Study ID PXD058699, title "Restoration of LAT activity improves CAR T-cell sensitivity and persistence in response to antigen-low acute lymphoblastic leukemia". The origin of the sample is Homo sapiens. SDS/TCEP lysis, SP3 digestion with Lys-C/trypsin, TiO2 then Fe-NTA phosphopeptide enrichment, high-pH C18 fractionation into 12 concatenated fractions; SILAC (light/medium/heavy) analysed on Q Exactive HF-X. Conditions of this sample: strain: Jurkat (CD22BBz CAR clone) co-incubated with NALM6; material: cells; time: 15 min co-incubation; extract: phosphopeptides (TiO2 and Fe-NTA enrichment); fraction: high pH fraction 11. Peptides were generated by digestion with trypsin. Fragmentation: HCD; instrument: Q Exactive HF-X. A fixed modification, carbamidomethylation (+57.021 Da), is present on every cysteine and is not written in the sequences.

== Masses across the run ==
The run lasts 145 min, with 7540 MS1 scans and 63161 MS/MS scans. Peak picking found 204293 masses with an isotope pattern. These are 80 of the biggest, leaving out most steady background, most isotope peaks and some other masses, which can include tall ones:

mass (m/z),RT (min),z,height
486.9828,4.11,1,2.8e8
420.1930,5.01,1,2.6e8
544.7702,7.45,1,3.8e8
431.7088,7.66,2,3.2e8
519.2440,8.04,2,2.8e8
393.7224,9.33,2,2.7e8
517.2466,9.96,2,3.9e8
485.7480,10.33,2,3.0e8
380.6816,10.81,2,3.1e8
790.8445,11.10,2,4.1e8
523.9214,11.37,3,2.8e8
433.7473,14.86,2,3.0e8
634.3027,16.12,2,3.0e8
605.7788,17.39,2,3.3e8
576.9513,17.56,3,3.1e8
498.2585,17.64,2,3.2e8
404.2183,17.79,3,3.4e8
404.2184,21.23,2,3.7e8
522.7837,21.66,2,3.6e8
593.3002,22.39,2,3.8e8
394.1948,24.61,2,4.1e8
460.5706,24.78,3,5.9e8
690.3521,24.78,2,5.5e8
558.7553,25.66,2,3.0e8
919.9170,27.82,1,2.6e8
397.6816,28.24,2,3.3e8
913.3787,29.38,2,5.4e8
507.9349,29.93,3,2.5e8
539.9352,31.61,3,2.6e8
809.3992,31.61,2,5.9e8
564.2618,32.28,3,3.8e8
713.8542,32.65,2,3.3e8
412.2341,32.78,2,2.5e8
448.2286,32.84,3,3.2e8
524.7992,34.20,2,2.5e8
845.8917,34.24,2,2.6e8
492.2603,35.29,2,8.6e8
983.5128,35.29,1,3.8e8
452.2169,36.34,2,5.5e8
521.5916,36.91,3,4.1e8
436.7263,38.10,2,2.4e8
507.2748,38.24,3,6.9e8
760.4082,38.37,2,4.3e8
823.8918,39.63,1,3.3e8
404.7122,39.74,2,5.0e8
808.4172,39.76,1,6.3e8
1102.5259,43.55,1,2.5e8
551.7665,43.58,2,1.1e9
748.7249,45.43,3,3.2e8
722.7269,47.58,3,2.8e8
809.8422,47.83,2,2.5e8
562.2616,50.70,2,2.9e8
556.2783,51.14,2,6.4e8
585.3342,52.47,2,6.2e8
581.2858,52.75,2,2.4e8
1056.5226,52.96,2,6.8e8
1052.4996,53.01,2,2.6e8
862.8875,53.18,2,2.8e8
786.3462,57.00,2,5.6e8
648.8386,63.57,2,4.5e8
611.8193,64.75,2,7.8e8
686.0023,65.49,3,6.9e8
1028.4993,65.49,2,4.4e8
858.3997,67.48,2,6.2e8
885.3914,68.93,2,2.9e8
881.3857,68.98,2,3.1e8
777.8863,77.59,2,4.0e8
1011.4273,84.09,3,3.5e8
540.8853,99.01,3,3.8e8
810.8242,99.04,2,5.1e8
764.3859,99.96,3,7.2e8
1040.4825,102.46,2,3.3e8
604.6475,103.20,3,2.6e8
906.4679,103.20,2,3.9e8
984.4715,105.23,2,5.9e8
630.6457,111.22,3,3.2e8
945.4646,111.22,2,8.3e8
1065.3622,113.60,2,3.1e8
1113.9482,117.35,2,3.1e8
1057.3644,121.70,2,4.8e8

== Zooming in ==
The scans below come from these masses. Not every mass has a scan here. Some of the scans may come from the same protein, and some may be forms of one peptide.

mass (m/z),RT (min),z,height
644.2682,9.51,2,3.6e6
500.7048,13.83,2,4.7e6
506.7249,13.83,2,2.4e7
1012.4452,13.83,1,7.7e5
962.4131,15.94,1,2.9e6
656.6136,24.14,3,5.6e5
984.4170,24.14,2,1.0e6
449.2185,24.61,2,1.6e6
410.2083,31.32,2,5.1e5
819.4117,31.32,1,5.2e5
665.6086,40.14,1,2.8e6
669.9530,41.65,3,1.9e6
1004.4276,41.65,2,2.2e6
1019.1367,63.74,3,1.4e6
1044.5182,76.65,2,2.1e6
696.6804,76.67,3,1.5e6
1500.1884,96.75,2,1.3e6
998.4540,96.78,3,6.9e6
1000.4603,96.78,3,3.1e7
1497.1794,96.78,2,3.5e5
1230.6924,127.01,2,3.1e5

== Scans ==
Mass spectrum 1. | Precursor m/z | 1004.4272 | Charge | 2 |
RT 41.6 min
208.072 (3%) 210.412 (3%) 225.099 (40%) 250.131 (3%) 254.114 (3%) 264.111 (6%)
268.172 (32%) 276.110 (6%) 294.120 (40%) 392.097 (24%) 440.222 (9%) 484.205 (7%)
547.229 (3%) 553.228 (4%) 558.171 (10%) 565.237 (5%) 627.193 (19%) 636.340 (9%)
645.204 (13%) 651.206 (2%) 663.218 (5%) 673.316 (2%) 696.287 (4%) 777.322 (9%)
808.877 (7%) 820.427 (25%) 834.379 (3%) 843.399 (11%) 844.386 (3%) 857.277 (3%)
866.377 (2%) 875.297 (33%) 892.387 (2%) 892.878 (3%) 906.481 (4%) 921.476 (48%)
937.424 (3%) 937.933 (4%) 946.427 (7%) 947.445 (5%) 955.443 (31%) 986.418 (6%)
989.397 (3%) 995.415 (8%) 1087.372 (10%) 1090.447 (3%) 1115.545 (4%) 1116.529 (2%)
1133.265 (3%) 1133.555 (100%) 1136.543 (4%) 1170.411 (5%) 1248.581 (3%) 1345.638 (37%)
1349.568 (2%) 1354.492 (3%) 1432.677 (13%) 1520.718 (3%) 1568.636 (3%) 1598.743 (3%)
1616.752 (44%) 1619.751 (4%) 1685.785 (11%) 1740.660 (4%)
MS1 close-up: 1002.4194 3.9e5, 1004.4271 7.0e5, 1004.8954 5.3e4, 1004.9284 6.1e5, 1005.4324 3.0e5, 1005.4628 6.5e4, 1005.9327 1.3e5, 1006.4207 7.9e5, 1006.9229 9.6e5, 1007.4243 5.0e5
Fragment assignments: 268.172 is y2 | 440.222 is y4 | 636.340 is y6 | 820.427 is y8 | 921.476 is y9 | 1133.555 is y11 | 1248.581 is y12 | 1345.638 is y13 | 673.316 is y13 2+ | 1432.677 is y14 | 1616.752 is y16 | 808.877 is y16 2+ | 892.387 is y17 2+ | 225.099 is b2 | 392.097 is b3 | 663.218 is b6 | 875.297 is b8 | 1087.372 is b10 | 1568.636 is b15 | 1740.660 is b17 | 1115.545 is y11-H2O | 1116.529 is y11-NH3 | 1598.743 is y16-H2O | 1685.785 is y17-H3PO4 | 843.399 is y17-H3PO4 2+ | 294.120 is b3-H3PO4 | 558.171 is b5-H2O | 565.237 is b6-H3PO4 | 645.204 is b6-H2O | 777.322 is b8-H3PO4 | 857.277 is b8-H2O | 989.397 is b10-H3PO4 | 1090.447 is b11-H3PO4 | 1170.411 is b11-H2O | 1354.492 is b13-H2O | 955.443 is p-H3PO4 2+ | 995.415 is p-H2O 2+ | 484.205 is internal PSSPD
Sequences that fit:
* SHS[+79.9663]PSSPDPDTPSPVGDSR[+6.0201] (confidence 0.99)
Protein: Stromal interaction molecule 1 (STIM1, Q13586)

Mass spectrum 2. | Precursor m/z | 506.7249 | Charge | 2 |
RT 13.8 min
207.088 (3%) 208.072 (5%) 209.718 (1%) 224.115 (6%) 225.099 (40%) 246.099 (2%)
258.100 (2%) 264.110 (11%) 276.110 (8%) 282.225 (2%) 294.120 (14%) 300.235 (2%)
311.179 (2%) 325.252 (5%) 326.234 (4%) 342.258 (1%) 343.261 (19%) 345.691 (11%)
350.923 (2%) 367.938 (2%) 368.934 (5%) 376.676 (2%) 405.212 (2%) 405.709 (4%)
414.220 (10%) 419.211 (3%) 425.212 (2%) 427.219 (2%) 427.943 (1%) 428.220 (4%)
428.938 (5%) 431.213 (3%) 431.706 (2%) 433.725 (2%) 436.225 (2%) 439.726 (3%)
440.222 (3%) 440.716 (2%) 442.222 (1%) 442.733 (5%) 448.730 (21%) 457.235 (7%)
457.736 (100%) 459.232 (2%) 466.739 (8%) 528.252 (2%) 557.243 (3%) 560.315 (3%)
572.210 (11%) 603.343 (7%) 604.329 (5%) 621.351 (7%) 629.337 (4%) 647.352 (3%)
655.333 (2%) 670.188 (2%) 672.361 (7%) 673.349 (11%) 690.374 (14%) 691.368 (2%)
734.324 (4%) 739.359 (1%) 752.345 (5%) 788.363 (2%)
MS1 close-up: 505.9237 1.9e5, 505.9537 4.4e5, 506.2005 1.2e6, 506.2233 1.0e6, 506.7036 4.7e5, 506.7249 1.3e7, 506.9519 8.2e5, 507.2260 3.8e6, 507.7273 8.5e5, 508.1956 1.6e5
Fragment assignments: 343.261 is y2 | 621.351 is y4 | 311.179 is y4 2+ | 225.099 is b2 | 670.188 is b5 | 325.252 is y2-H2O | 326.234 is y2-NH3 | 603.343 is y4-H2O | 604.329 is y4-NH3 | 690.374 is y5-H3PO4 | 345.691 is y5-H3PO4 2+ | 414.220 is y6-H3PO4 2+ | 207.088 is b2-H2O | 294.120 is b3-H3PO4 | 572.210 is b5-H3PO4 | 457.736 is p-H3PO4 2+
Sequences that fit:
* SHS[+79.9663]YDR[+6.0201]R[+6.0201] (confidence 0.99)
Protein: Serine/Arginine-related protein 53 (RSRC1, Q96IZ7)

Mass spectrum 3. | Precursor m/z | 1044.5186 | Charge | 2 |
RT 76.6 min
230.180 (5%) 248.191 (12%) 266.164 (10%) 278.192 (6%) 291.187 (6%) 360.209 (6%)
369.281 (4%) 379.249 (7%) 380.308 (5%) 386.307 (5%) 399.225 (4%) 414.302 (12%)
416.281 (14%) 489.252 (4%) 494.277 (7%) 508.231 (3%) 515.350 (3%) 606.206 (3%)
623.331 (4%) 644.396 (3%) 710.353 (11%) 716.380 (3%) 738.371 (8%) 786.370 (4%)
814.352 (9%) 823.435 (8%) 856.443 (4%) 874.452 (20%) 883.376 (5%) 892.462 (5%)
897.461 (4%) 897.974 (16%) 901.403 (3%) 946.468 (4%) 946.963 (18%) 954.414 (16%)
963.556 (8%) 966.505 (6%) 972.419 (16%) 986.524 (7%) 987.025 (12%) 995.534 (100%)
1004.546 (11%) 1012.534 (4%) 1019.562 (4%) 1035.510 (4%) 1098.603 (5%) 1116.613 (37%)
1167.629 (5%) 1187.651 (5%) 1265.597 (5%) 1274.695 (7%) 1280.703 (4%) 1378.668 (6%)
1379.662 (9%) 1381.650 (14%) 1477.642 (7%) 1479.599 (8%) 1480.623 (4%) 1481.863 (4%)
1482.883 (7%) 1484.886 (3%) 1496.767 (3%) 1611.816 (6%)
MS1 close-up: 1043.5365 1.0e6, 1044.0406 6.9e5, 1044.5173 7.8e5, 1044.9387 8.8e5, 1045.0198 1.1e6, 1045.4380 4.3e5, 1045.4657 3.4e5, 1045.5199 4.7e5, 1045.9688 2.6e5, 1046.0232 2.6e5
Fragment assignments: 266.164 is y2 | 379.249 is y3 | 494.277 is y4 | 710.353 is y6 | 823.435 is y7 | 1019.562 is y9 | 1116.613 is y10 | 1187.651 is y11 | 1274.695 is y12 | 291.187 is b2 | 814.352 is b6 | 901.403 is b7 | 972.419 is b8 | 1265.597 is b11 | 1378.668 is b12 | 1098.603 is y10-H2O | 360.209 is b3-H3PO4 | 489.252 is b4-H3PO4 | 716.380 is b6-H3PO4 | 883.376 is b7-H2O | 874.452 is b8-H3PO4 | 954.414 is b8-H2O | 1167.629 is b11-H3PO4 | 1280.703 is b12-H3PO4 | 1496.767 is b14-H3PO4 | 1611.816 is b15-H3PO4 | 995.534 is p-H3PO4 2+ | 1035.510 is p-H2O 2+ | 1379.662 is b12 13C
Sequences that fit:
* R[+6.0201]QS[+79.9663]ENISAPPVLSEDIDK[+4.0251] (confidence 0.99)
Protein: DmX-like protein 2 (DMXL2, Q8TDJ6)

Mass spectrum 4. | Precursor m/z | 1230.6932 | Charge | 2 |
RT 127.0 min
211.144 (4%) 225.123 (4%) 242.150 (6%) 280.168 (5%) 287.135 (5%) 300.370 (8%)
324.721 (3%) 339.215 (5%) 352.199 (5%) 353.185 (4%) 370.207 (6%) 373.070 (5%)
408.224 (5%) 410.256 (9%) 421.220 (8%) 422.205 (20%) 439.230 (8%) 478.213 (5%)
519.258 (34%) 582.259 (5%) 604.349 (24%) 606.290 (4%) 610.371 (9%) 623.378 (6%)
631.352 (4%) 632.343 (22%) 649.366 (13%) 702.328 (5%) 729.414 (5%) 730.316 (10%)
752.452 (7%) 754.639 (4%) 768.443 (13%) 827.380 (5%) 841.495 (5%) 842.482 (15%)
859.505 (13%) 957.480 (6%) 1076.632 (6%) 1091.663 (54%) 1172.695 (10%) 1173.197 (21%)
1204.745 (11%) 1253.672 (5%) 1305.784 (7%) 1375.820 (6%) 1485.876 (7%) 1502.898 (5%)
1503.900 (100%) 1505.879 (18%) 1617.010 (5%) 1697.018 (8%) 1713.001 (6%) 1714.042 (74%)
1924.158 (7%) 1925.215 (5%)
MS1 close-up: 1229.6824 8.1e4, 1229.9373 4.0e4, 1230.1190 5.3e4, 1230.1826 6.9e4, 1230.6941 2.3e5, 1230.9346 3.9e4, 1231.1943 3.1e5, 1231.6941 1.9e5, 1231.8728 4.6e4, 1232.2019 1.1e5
Fragment assignments: 339.215 is y3 | 410.256 is y4 | 610.371 is y6 | 768.443 is y8 | 1091.663 is y11 | 1204.745 is y12 | 1305.784 is y13 | 1503.900 is y15 | 752.452 is y15 2+ | 1714.042 is y17 | 1924.158 is y19 | 242.150 is b2 | 370.207 is b3 | 957.480 is b8 | 1485.876 is y15-H2O | 1697.018 is y17-NH3 | 225.123 is b2-NH3 | 352.199 is b3-H2O | 353.185 is b3-NH3 | 439.230 is b4-H3PO4 | 649.366 is b6-H3PO4 | 730.316 is b6-NH3 | 827.380 is b7-NH3 | 859.505 is b8-H3PO4 | 211.144 is internal PL | 623.378 is internal PLPTTL
Sequences that fit:
* QLQS[+79.9663]PLPLPTTLPLLSASIASTK[+4.0251] (confidence 0.99)
Protein: DmX-like protein 2 (DMXL2, Q8TDJ6)

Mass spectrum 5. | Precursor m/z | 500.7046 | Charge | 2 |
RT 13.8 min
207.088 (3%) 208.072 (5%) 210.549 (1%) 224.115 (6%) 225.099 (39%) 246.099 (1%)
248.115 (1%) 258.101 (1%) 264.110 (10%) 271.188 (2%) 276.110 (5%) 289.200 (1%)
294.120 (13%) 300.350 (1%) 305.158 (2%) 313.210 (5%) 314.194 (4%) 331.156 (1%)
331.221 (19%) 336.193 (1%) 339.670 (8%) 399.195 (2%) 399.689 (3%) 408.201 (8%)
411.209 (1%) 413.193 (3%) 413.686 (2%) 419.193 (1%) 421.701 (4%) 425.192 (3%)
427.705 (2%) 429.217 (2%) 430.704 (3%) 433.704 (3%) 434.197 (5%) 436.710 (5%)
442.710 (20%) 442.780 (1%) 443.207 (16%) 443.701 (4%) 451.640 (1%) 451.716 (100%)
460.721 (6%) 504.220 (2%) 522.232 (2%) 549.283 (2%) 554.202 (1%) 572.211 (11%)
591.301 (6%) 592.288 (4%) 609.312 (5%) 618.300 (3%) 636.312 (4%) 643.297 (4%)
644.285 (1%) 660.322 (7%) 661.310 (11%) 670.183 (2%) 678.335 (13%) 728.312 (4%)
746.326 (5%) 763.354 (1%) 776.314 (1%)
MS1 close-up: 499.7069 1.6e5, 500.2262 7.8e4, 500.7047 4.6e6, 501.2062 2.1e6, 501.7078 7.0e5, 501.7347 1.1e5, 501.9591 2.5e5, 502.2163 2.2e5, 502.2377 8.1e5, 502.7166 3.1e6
Compared with scan 2, the neutral mass is about 12.04 Da lighter. Recurring here: scan 2's b2 and b5. Shifted by that mass, divided by the ion's charge: scan 2's y2 to 331.221, y4 to 609.312, y4 2+ to 305.158.
Fragment assignments: 331.221 is y2 | 609.312 is y4 | 305.158 is y4 2+ | 776.314 is y5 | 225.099 is b2 | 670.183 is b5 | 313.210 is y2-H2O | 314.194 is y2-NH3 | 429.217 is y3-NH3 | 591.301 is y4-H2O | 592.288 is y4-NH3 | 678.335 is y5-H3PO4 | 339.670 is y5-H3PO4 2+ | 408.201 is y6-H3PO4 2+ | 207.088 is b2-H2O | 294.120 is b3-H3PO4 | 572.211 is b5-H3PO4 | 728.312 is b6-H3PO4 | 451.716 is p-H3PO4 2+
Sequences that fit:
* SHS[+79.9663]YDRR (confidence 0.99)
Protein: Serine/Arginine-related protein 53 (RSRC1, Q96IZ7)

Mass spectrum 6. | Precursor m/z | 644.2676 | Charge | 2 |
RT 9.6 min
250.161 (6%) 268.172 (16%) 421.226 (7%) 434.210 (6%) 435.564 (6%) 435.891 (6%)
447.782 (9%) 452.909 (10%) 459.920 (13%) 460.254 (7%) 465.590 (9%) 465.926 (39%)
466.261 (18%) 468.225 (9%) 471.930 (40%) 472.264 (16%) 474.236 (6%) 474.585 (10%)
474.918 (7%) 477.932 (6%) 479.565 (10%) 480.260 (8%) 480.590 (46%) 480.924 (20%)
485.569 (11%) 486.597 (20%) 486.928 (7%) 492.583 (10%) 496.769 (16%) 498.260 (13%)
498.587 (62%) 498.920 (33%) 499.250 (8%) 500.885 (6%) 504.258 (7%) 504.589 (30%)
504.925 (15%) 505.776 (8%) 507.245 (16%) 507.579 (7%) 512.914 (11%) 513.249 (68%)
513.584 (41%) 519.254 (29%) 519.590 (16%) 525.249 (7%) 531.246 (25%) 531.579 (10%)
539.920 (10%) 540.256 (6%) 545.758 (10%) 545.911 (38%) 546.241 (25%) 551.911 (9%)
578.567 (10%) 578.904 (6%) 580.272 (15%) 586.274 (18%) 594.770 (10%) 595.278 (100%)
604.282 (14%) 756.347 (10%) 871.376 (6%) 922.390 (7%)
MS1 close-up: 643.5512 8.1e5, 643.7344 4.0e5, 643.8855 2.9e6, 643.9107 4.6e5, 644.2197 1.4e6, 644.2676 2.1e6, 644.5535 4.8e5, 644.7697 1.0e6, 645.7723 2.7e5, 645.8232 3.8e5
Fragment assignments: 268.172 is y2 | 756.347 is y6 | 871.376 is y7 | 250.161 is b2 | 434.210 is b4-H3PO4 | 922.390 is b8-H3PO4 | 595.278 is p-H3PO4 2+
Sequences that fit:
* R[+6.0201]SS[+79.9663]DTEEESR[+6.0201] (confidence 0.35)
* R[+6.0201]S[+79.9663]SDTEEESR[+6.0201] (confidence 0.05)
Protein: Serine/Arginine-related protein 53 (RSRC1, Q96IZ7), if the peptide is right

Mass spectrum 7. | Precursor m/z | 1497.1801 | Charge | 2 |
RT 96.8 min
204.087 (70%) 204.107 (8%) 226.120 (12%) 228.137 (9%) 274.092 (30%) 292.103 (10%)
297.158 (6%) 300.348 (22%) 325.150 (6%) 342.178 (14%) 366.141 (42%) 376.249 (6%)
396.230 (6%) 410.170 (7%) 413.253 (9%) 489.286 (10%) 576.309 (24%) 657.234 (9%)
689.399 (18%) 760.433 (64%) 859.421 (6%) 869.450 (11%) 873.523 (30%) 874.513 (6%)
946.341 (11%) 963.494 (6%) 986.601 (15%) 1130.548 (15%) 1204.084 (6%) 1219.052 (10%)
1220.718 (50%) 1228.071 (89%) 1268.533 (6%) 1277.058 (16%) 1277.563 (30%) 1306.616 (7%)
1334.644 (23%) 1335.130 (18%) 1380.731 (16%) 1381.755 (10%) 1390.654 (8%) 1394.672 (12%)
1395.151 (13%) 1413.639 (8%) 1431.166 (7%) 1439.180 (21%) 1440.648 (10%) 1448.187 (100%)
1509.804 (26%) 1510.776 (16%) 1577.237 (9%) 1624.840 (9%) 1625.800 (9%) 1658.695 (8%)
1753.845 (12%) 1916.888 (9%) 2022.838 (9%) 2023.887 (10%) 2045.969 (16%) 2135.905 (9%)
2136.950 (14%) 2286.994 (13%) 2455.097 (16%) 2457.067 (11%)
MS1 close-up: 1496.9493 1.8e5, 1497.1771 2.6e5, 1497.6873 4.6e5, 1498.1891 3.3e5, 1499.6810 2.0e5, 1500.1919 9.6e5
Fragment assignments: 489.286 is y4 | 576.309 is y5 | 689.399 is y6 | 760.433 is y7 | 873.523 is y8 | 986.601 is y9 | 1220.718 is y11 | 1380.731 is y12 | 1509.804 is y13 | 1624.840 is y14 | 1753.845 is y15 | 1916.888 is y16 | 2045.969 is y17 | 1277.058 is y22 2+ | 228.137 is b2 | 342.178 is b4 | 2286.994 is y20-H3PO4 | 2455.097 is y22-H3PO4 | 1228.071 is y22-H3PO4 2+ | 1268.533 is y22-NH3 2+ | 1334.644 is y25-H3PO4 2+ | 325.150 is b4-NH3 | 2022.838 is b19-H3PO4 | 2135.905 is b20-H3PO4 | 1448.187 is p-H3PO4 2+ | 226.120 is internal PAG | 1277.563 is y22 2+ 13C
Sequences that fit:
* VQGGVPAGS[+79.9663]DEYEDECPHLIALSSLNR (confidence 0.99)
Protein: Serine/threonine-protein kinase RIO2 (RIOK2, Q9BVS4)

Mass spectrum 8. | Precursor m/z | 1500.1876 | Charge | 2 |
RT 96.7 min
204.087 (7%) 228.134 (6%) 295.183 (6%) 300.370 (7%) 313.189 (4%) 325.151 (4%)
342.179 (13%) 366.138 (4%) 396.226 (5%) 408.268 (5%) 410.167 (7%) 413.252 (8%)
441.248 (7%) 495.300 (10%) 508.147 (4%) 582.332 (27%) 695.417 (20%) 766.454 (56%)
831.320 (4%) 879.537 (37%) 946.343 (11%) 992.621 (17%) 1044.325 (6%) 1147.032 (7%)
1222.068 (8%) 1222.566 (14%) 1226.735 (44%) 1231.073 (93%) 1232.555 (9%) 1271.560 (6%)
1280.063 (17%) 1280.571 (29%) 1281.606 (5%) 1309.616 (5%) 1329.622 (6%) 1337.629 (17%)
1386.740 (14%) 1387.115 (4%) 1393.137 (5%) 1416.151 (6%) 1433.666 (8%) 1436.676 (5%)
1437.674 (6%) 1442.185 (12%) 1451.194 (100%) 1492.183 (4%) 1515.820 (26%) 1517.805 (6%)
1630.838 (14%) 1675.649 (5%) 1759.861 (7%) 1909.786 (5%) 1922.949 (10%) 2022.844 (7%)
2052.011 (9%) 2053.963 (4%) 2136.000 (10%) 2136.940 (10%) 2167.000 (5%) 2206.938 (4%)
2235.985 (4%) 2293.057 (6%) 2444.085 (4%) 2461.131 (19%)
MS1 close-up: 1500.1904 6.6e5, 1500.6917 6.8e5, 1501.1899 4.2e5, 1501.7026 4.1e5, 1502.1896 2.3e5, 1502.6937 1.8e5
Against scan 7, the neutral mass is about 6.01 Da heavier. Recurring here: scan 7's b2 and b4. Moved by the same mass: scan 7's y4 to 495.300, y5 to 582.332, y6 to 695.417, y7 to 766.454, y8 to 879.537.
Fragment assignments: 295.183 is y2 | 408.268 is y3 | 495.300 is y4 | 582.332 is y5 | 695.417 is y6 | 766.454 is y7 | 879.537 is y8 | 992.621 is y9 | 1226.735 is y11 | 1515.820 is y13 | 1630.838 is y14 | 1922.949 is y16 | 2167.000 is y18 | 1280.063 is y22 2+ | 228.134 is b2 | 342.179 is b4 | 441.248 is b5 | 2293.057 is y20-H3PO4 | 1147.032 is y20-H3PO4 2+ | 2444.085 is y21-H2O | 2461.131 is y22-H3PO4 | 1231.073 is y22-H3PO4 2+ | 1337.629 is y25-H3PO4 2+ | 325.151 is b4-NH3 | 1271.560 is b13-H3PO4 | 1675.649 is b16-H3PO4 | 1909.786 is b18-H3PO4 | 2022.844 is b19-H3PO4 | 413.252 is a5 | 1451.194 is p-H3PO4 2+ | 508.147 is internal PAGS[+79.9663]D | 1280.571 is y22 2+ 13C
Sequences that fit:
* VQGGVPAGS[+79.9663]DEYEDECPHLIALSSLNR[+6.0201] (confidence 0.99)
Protein: Serine/threonine-protein kinase RIO2 (RIOK2, Q9BVS4)

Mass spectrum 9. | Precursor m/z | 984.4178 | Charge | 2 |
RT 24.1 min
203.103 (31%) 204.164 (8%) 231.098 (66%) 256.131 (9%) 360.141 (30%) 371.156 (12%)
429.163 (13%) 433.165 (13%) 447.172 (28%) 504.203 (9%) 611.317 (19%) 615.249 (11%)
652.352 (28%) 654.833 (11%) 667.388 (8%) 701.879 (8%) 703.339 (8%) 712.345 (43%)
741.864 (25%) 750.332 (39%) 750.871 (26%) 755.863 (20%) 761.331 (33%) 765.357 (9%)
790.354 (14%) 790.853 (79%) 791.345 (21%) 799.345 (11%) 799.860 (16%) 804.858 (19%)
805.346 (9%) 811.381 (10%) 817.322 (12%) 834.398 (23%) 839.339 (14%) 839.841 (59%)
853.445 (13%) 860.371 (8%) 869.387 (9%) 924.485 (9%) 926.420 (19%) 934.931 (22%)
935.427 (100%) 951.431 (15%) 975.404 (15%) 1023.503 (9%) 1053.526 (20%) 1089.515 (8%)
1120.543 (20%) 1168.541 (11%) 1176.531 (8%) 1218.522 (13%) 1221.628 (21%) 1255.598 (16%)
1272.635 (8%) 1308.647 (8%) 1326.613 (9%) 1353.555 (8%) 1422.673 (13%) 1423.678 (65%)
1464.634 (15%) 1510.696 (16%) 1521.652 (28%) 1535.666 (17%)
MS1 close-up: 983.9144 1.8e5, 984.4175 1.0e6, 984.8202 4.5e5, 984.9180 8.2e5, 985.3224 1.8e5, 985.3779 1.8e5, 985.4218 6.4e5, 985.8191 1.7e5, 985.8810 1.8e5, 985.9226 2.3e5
Fragment assignments: 433.165 is y3 | 504.203 is y4 | 765.357 is y6 | 951.431 is y8 | 1353.555 is y12 | 1521.652 is y14 | 761.331 is y14 2+ | 804.858 is y15 2+ | 231.098 is b2 | 360.141 is b3 | 447.172 is b4 | 817.322 is b8 | 1464.634 is b14 | 1535.666 is b15 | 834.398 is b16 2+ | 667.388 is y6-H3PO4 | 853.445 is y8-H3PO4 | 924.485 is y9-H3PO4 | 1053.526 is y10-H3PO4 | 1168.541 is y11-H3PO4 | 1255.598 is y12-H3PO4 | 1326.613 is y13-H3PO4 | 1423.678 is y14-H3PO4 | 712.345 is y14-H3PO4 2+ | 1510.696 is y15-H3PO4 | 755.863 is y15-H3PO4 2+ | 860.371 is y16-H2O 2+ | 429.163 is b4-H2O | 203.103 is a2 | 935.427 is p-H3PO4 2+ | 975.404 is p-H2O 2+ | 204.164 is internal AK[+4.0251] | 256.131 is internal SPA | 371.156 is internal PASD
Sequences that fit:
* TEESPASDEAGEK[+4.0251]EAK[+4.0251]S[+79.9663]D (confidence 0.99)
Protein: Non-histone chromosomal protein HMG-14 (HMGN1, P05114)

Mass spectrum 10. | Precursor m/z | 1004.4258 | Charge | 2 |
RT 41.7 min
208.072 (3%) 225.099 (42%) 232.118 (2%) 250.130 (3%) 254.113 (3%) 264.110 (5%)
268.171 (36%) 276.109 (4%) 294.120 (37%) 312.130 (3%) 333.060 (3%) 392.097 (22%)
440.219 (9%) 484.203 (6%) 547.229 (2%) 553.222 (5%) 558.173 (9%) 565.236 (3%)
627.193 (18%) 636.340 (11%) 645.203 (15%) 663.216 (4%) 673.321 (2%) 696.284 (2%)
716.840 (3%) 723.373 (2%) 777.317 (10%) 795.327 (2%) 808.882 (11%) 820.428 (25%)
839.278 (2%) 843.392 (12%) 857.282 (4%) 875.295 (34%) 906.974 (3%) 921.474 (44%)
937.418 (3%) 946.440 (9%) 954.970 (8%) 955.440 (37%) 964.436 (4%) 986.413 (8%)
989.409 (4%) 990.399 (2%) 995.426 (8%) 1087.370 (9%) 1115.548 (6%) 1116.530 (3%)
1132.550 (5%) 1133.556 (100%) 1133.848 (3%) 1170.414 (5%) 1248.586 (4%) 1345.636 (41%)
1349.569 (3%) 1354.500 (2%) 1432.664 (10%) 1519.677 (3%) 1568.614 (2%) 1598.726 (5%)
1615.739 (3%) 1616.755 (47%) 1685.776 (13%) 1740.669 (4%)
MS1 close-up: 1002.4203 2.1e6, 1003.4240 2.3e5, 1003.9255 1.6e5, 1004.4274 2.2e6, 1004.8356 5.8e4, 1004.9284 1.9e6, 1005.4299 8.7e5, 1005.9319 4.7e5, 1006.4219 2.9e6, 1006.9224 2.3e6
The same precursor as scan 1 and at about the same time. The peaks in common include scan 1's y9, y11, y12, y13, y13 2+, y14, y16 and y16 2+.
Fragment assignments: 268.171 is y2 | 440.219 is y4 | 636.340 is y6 | 723.373 is y7 | 820.428 is y8 | 921.474 is y9 | 1133.556 is y11 | 1248.586 is y12 | 1345.636 is y13 | 673.321 is y13 2+ | 1432.664 is y14 | 716.840 is y14 2+ | 1616.755 is y16 | 808.882 is y16 2+ | 225.099 is b2 | 392.097 is b3 | 663.216 is b6 | 875.295 is b8 | 1087.370 is b10 | 1568.614 is b15 | 1740.669 is b17 | 1115.548 is y11-H2O | 1116.530 is y11-NH3 | 1598.726 is y16-H2O | 1685.776 is y17-H3PO4 | 843.392 is y17-H3PO4 2+ | 294.120 is b3-H3PO4 | 558.173 is b5-H2O | 565.236 is b6-H3PO4 | 645.203 is b6-H2O | 777.317 is b8-H3PO4 | 857.282 is b8-H2O | 1170.414 is b11-H2O | 1354.500 is b13-H2O | 955.440 is p-H3PO4 2+ | 995.426 is p-H2O 2+ | 484.203 is internal PSSPD
Sequences that fit:
* SHS[+79.9663]PSSPDPDTPSPVGDSR[+6.0201] (confidence 0.99)
Protein: Stromal interaction molecule 1 (STIM1, Q13586)

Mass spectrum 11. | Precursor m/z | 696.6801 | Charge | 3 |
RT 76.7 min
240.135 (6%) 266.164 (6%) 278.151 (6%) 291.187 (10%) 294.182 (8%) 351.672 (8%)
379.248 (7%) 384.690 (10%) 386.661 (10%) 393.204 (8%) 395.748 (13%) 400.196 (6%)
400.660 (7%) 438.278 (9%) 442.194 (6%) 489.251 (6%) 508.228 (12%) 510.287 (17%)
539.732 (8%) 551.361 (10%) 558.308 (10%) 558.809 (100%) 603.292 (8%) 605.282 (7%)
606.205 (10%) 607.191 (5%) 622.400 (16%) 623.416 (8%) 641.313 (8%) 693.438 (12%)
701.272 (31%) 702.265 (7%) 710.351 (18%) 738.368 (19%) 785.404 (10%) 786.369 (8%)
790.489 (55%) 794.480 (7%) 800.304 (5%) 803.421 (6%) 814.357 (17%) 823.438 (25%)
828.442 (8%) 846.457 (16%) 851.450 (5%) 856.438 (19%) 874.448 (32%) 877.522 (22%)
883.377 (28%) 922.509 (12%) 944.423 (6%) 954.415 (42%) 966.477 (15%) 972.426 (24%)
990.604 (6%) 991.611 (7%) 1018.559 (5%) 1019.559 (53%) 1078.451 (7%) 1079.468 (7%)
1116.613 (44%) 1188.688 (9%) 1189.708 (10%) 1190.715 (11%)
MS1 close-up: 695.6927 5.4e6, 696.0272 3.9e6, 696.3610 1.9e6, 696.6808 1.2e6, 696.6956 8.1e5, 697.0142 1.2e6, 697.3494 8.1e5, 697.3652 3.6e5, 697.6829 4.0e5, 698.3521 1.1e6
The same neutral mass as scan 3, at another charge and at about the same time. Recurring here: that scan's b6, b8, y2, y3, y6, y7, y9 and y10.
Fragment assignments: 266.164 is y2 | 379.248 is y3 | 710.351 is y6 | 823.438 is y7 | 922.509 is y8 | 1019.559 is y9 | 510.287 is y9 2+ | 1116.613 is y10 | 558.809 is y10 2+ | 291.187 is b2 | 701.272 is b5 | 814.357 is b6 | 972.426 is b8 | 489.251 is b4-H3PO4 | 603.292 is b5-H3PO4 | 883.377 is b7-H2O | 442.194 is b7-H2O 2+ | 874.448 is b8-H3PO4 | 954.415 is b8-H2O | 294.182 is internal PPV | 641.313 is internal PVLSED
Sequences that fit:
* R[+6.0201]QS[+79.9663]ENISAPPVLSEDIDK[+4.0251] (confidence 0.99)
Protein: DmX-like protein 2 (DMXL2, Q8TDJ6)

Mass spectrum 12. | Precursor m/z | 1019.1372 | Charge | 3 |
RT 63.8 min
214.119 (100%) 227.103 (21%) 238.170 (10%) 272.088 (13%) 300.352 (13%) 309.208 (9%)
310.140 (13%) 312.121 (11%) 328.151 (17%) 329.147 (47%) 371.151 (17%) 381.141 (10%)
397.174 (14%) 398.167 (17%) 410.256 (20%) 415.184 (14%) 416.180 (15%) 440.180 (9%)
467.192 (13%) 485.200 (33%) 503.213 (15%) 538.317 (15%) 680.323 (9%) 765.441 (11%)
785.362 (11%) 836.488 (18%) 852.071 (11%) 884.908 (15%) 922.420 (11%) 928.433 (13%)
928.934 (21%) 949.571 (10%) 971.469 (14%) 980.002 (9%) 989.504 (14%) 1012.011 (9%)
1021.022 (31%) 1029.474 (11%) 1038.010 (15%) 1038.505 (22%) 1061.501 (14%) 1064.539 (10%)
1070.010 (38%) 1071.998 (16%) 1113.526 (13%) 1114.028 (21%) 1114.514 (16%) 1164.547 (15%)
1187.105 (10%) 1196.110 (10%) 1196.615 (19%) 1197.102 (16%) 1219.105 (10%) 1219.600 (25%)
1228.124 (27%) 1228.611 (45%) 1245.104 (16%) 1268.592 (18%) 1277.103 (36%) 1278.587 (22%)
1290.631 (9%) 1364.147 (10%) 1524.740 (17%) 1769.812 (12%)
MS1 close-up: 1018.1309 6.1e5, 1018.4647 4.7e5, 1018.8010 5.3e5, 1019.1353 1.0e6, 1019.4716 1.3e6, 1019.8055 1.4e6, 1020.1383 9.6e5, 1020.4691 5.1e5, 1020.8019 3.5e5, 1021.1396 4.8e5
Fragment assignments: 238.170 is y2 | 309.208 is y3 | 410.256 is y4 | 538.317 is y5 | 765.441 is y7 | 836.488 is y8 | 949.571 is y9 | 1290.631 is y12 | 1524.740 is y14 | 884.908 is y16 2+ | 928.433 is y17 2+ | 1070.010 is y20 2+ | 1113.526 is y21 2+ | 1277.103 is y24 2+ | 1364.147 is y26 2+ | 214.119 is b2 | 329.147 is b3 | 416.180 is b4 | 503.213 is b5 | 1021.022 is y20-H3PO4 2+ | 1038.010 is y20-CH4SO 2+ | 1061.501 is y20-NH3 2+ | 1064.539 is y21-H3PO4 2+ | 1228.124 is y24-H3PO4 2+ | 1245.104 is y24-CH4SO 2+ | 1268.592 is y24-NH3 2+ | 312.121 is b3-NH3 | 398.167 is b4-H2O | 485.200 is b5-H2O | 227.103 is internal PE | 310.140 is internal PET-H2O | 328.151 is internal PET | 415.184 is internal SPET | 928.934 is y17 2+ 13C | 1038.505 is y20-CH4SO 2+ 13C | 1114.028 is y21 2+ 13C
Sequences that fit:
* NVDSSPETSPSVSPM[+15.9949]PHSSS[+79.9663]IANLQTASK[+4.0251] (confidence 0.35)
* NVDSSPETSPSVSPM[+15.9949]PHSS[+79.9663]SIANLQTASK[+4.0251] (confidence 0.35)
* NVDSSPETSPSVSPM[+15.9949]PHS[+79.9663]SSIANLQTASK[+4.0251] (confidence 0.30)
Protein: DmX-like protein 2 (DMXL2, Q8TDJ6)

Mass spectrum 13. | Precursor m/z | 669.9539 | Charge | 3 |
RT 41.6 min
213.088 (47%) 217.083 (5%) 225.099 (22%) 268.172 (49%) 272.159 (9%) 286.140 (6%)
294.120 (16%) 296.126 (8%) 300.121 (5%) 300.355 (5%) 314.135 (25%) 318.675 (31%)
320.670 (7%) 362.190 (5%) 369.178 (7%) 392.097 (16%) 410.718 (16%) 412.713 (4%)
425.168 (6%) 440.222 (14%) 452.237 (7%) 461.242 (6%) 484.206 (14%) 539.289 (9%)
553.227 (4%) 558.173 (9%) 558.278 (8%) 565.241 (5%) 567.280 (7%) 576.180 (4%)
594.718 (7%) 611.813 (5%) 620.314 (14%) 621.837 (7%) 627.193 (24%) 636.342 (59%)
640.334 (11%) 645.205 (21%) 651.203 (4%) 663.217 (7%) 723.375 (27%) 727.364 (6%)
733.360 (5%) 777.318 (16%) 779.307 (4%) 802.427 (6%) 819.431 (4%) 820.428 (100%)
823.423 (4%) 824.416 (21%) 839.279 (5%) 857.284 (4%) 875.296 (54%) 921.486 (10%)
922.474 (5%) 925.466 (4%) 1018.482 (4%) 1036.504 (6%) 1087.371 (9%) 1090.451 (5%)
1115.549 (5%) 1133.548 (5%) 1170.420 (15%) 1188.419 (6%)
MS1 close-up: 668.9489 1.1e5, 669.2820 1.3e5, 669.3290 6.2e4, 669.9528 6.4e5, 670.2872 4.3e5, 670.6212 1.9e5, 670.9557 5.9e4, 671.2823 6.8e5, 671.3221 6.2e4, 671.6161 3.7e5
Same neutral mass as scan 1, in a different charge state and at about the same time. Shared peaks include that scan's b8, b10, y2, y4, y6, y8, y9 and y11.
Fragment assignments: 268.172 is y2 | 440.222 is y4 | 539.289 is y5 | 636.342 is y6 | 318.675 is y6 2+ | 723.375 is y7 | 362.190 is y7 2+ | 820.428 is y8 | 410.718 is y8 2+ | 921.486 is y9 | 461.242 is y9 2+ | 1036.504 is y10 | 1133.548 is y11 | 567.280 is y11 2+ | 225.099 is b2 | 392.097 is b3 | 576.180 is b5 | 663.217 is b6 | 875.296 is b8 | 1087.371 is b10 | 1188.419 is b11 | 594.718 is b11 2+ | 802.427 is y8-H2O | 452.237 is y9-H2O 2+ | 1018.482 is y10-H2O | 1115.549 is y11-H2O | 558.278 is y11-H2O 2+ | 294.120 is b3-H3PO4 | 558.173 is b5-H2O | 565.241 is b6-H3PO4 | 645.205 is b6-H2O | 777.318 is b8-H3PO4 | 857.284 is b8-H2O | 1090.451 is b11-H3PO4 | 1170.420 is b11-H2O | 213.088 is internal PD | 217.083 is internal DT | 286.140 is internal TPS | 296.126 is internal PDT-H2O | 300.121 is internal SPD | 314.135 is internal PDT | 369.178 is internal PSSP | 425.168 is internal PDPD | 484.206 is internal PSSPD
Sequences that fit:
* SHS[+79.9663]PSSPDPDTPSPVGDSR[+6.0201] (confidence 0.99)
Protein: Stromal interaction molecule 1 (STIM1, Q13586)

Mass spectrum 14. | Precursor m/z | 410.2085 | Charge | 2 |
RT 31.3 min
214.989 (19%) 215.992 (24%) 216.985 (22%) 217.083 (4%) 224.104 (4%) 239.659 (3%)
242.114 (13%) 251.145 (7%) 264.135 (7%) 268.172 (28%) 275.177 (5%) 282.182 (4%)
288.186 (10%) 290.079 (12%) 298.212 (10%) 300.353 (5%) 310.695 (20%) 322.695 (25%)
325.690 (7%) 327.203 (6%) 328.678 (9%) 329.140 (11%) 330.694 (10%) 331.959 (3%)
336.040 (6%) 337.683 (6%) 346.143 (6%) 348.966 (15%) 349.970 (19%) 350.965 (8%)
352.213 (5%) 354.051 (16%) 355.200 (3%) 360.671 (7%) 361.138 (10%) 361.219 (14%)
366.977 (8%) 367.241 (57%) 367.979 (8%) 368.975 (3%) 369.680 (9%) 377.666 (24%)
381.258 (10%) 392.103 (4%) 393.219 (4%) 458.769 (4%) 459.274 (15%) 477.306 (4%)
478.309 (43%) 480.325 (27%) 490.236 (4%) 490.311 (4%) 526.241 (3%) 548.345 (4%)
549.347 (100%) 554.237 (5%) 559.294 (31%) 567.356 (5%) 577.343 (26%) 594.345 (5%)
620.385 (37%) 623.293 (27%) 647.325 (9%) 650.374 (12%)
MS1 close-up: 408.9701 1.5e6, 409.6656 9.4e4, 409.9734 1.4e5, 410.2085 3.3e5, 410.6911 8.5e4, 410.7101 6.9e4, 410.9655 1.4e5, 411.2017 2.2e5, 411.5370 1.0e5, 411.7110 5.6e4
Fragment assignments: 268.172 is y2 | 367.241 is y3 | 480.325 is y4 | 647.325 is y5 | 251.145 is y2-NH3 | 549.347 is y5-H3PO4 | 275.177 is y5-H3PO4 2+ | 620.385 is y6-H3PO4 | 310.695 is y6-H3PO4 2+ | 242.114 is b3-H3PO4 | 355.200 is b4-H3PO4 | 361.219 is p-H3PO4 2+
Sequences that fit:
* TAS[+79.9663]LVSR[+6.0201] (confidence 0.99)
Protein: Isoform 2 of Serine/threonine-protein kinase TAO2 (TAOK2, Q9UL54-2) (or a close relative)

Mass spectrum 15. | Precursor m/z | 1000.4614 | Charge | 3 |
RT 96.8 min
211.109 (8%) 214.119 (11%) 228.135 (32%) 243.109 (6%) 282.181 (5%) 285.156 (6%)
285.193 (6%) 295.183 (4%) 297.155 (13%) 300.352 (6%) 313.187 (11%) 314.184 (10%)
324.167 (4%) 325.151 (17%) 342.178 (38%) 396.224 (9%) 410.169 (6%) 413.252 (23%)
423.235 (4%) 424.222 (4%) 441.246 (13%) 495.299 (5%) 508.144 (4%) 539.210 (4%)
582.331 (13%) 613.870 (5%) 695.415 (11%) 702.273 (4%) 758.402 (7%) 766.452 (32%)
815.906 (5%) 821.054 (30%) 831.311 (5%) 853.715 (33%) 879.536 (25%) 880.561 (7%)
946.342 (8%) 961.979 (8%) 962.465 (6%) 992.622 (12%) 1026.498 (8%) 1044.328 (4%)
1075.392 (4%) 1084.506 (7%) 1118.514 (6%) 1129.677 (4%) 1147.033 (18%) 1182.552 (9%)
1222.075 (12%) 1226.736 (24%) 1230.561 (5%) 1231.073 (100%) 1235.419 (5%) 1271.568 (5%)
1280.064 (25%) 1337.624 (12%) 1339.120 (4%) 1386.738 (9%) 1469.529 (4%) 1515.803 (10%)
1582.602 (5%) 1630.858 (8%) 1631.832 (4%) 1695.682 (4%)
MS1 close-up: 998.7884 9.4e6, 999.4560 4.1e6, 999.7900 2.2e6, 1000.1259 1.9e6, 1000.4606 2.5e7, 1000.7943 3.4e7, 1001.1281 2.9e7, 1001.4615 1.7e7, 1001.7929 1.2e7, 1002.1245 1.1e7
The same neutral mass as scan 8, in a different charge state and at about the same time. The peaks in common include that scan's y5, y6, y7, y8, y9, y11, y13 and y22 2+.
Fragment assignments: 295.183 is y2 | 495.299 is y4 | 582.331 is y5 | 695.415 is y6 | 766.452 is y7 | 879.536 is y8 | 992.622 is y9 | 1129.677 is y10 | 1226.736 is y11 | 613.870 is y11 2+ | 1515.803 is y13 | 758.402 is y13 2+ | 961.979 is y16 2+ | 1026.498 is y17 2+ | 1280.064 is y22 2+ | 228.135 is b2 | 285.156 is b3 | 342.178 is b4 | 441.246 is b5 | 1118.514 is y19-H3PO4 2+ | 1147.033 is y20-H3PO4 2+ | 1182.552 is y21-H3PO4 2+ | 1231.073 is y22-H3PO4 2+ | 1337.624 is y25-H3PO4 2+ | 211.109 is b2-NH3 | 324.167 is b4-H2O | 325.151 is b4-NH3 | 423.235 is b5-H2O | 424.222 is b5-NH3 | 314.184 is a4 | 413.252 is a5 | 214.119 is internal GGV | 243.109 is internal QGG | 508.144 is internal PAGS[+79.9663]D
Sequences that fit:
* VQGGVPAGS[+79.9663]DEYEDECPHLIALSSLNR[+6.0201] (confidence 0.99)
Protein: Serine/threonine-protein kinase RIO2 (RIOK2, Q9BVS4)

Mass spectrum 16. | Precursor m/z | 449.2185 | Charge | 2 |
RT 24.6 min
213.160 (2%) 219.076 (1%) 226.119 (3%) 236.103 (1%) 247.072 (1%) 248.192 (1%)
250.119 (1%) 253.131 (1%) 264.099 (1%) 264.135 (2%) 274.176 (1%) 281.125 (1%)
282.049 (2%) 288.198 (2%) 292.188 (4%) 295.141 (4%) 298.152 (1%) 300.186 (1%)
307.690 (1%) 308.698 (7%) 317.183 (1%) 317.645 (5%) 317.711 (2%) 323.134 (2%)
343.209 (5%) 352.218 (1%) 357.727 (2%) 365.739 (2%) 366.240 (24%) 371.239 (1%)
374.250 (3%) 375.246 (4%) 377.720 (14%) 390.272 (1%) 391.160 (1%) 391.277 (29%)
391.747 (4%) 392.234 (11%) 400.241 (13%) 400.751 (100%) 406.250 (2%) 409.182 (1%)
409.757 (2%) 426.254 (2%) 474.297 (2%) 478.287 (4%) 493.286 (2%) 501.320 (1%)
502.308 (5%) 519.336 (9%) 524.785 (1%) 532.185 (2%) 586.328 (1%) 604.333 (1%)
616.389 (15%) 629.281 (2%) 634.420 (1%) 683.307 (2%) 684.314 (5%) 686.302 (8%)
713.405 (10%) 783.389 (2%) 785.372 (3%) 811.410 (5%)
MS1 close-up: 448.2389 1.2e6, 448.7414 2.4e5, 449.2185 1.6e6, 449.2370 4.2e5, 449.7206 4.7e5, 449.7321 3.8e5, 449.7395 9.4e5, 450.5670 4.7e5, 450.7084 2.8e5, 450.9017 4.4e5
Fragment assignments: 391.277 is y3 | 519.336 is y4 | 616.389 is y5 | 308.698 is y5 2+ | 783.389 is y6 | 282.049 is b2 | 374.250 is y3-NH3 | 502.308 is y4-NH3 | 300.186 is y5-NH3 2+ | 343.209 is y6-H3PO4 2+ | 281.125 is b3-H3PO4 | 409.182 is b4-H3PO4
Sequences that fit:
* NS[+79.9663]PQPLR[+6.0201] (confidence 0.99)
Protein: Isoform 2 of Serine/threonine-protein kinase TAO2 (TAOK2, Q9UL54-2)

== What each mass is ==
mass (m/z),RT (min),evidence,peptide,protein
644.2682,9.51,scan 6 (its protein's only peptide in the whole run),R[+6.0201]SS[+79.9663]DTEEESR[+6.0201] (only a guess),"RSRC1, if the peptide is right (rests on one peptide)"
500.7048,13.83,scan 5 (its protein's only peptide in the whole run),SHS[+79.9663]YDRR,RSRC1 (rests on one peptide)
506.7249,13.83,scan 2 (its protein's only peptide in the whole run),SHS[+79.9663]YDR[+6.0201]R[+6.0201],RSRC1 (rests on one peptide)
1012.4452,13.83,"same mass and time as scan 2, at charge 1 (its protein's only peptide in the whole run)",SHS[+79.9663]YDR[+6.0201]R[+6.0201],RSRC1 (rests on one peptide)
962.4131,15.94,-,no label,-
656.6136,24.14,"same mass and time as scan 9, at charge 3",TEESPASDEAGEK[+4.0251]EAK[+4.0251]S[+79.9663]D,HMGN1
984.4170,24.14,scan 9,TEESPASDEAGEK[+4.0251]EAK[+4.0251]S[+79.9663]D,HMGN1
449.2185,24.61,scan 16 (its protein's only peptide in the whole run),NS[+79.9663]PQPLR[+6.0201],TAOK2 (rests on one peptide)
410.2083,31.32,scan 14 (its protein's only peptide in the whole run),TAS[+79.9663]LVSR[+6.0201],TAOK2 (or a close relative) (rests on one peptide)
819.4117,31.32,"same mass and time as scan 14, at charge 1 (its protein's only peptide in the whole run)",TAS[+79.9663]LVSR[+6.0201],TAOK2 (or a close relative) (rests on one peptide)
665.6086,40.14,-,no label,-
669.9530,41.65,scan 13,SHS[+79.9663]PSSPDPDTPSPVGDSR[+6.0201],STIM1
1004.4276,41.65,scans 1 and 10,SHS[+79.9663]PSSPDPDTPSPVGDSR[+6.0201],STIM1
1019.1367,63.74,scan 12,NVDSSPETSPSVSPM[+15.9949]PHSSS[+79.9663]IANLQTASK[+4.0251] (site uncertain),DMXL2
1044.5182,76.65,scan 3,R[+6.0201]QS[+79.9663]ENISAPPVLSEDIDK[+4.0251],DMXL2
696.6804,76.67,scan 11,R[+6.0201]QS[+79.9663]ENISAPPVLSEDIDK[+4.0251],DMXL2
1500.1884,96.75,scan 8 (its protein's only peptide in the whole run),VQGGVPAGS[+79.9663]DEYEDECPHLIALSSLNR[+6.0201],RIOK2 (rests on one peptide)
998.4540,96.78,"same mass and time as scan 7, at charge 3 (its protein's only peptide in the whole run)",VQGGVPAGS[+79.9663]DEYEDECPHLIALSSLNR,RIOK2 (rests on one peptide)
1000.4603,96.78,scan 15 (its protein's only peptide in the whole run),VQGGVPAGS[+79.9663]DEYEDECPHLIALSSLNR[+6.0201],RIOK2 (rests on one peptide)
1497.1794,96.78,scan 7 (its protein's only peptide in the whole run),VQGGVPAGS[+79.9663]DEYEDECPHLIALSSLNR,RIOK2 (rests on one peptide)
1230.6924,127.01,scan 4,QLQS[+79.9663]PLPLPTTLPLLSASIASTK[+4.0251],DMXL2

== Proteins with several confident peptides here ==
- Scans 3, 4, 11 and 12: 3 peptides of DmX-like protein 2 (DMXL2, Q8TDJ6). These scans cover residues 941-969, 2194-2216 and 2397-2414 of its 3036 residues.
- Scans 14 and 16: 2 peptides of Isoform 2 of Serine/threonine-protein kinase TAO2 (TAOK2, Q9UL54-2). These scans cover residues 471-477 and 1001-1007 of its 1049 residues. 1 of the peptides could also come from a close relative.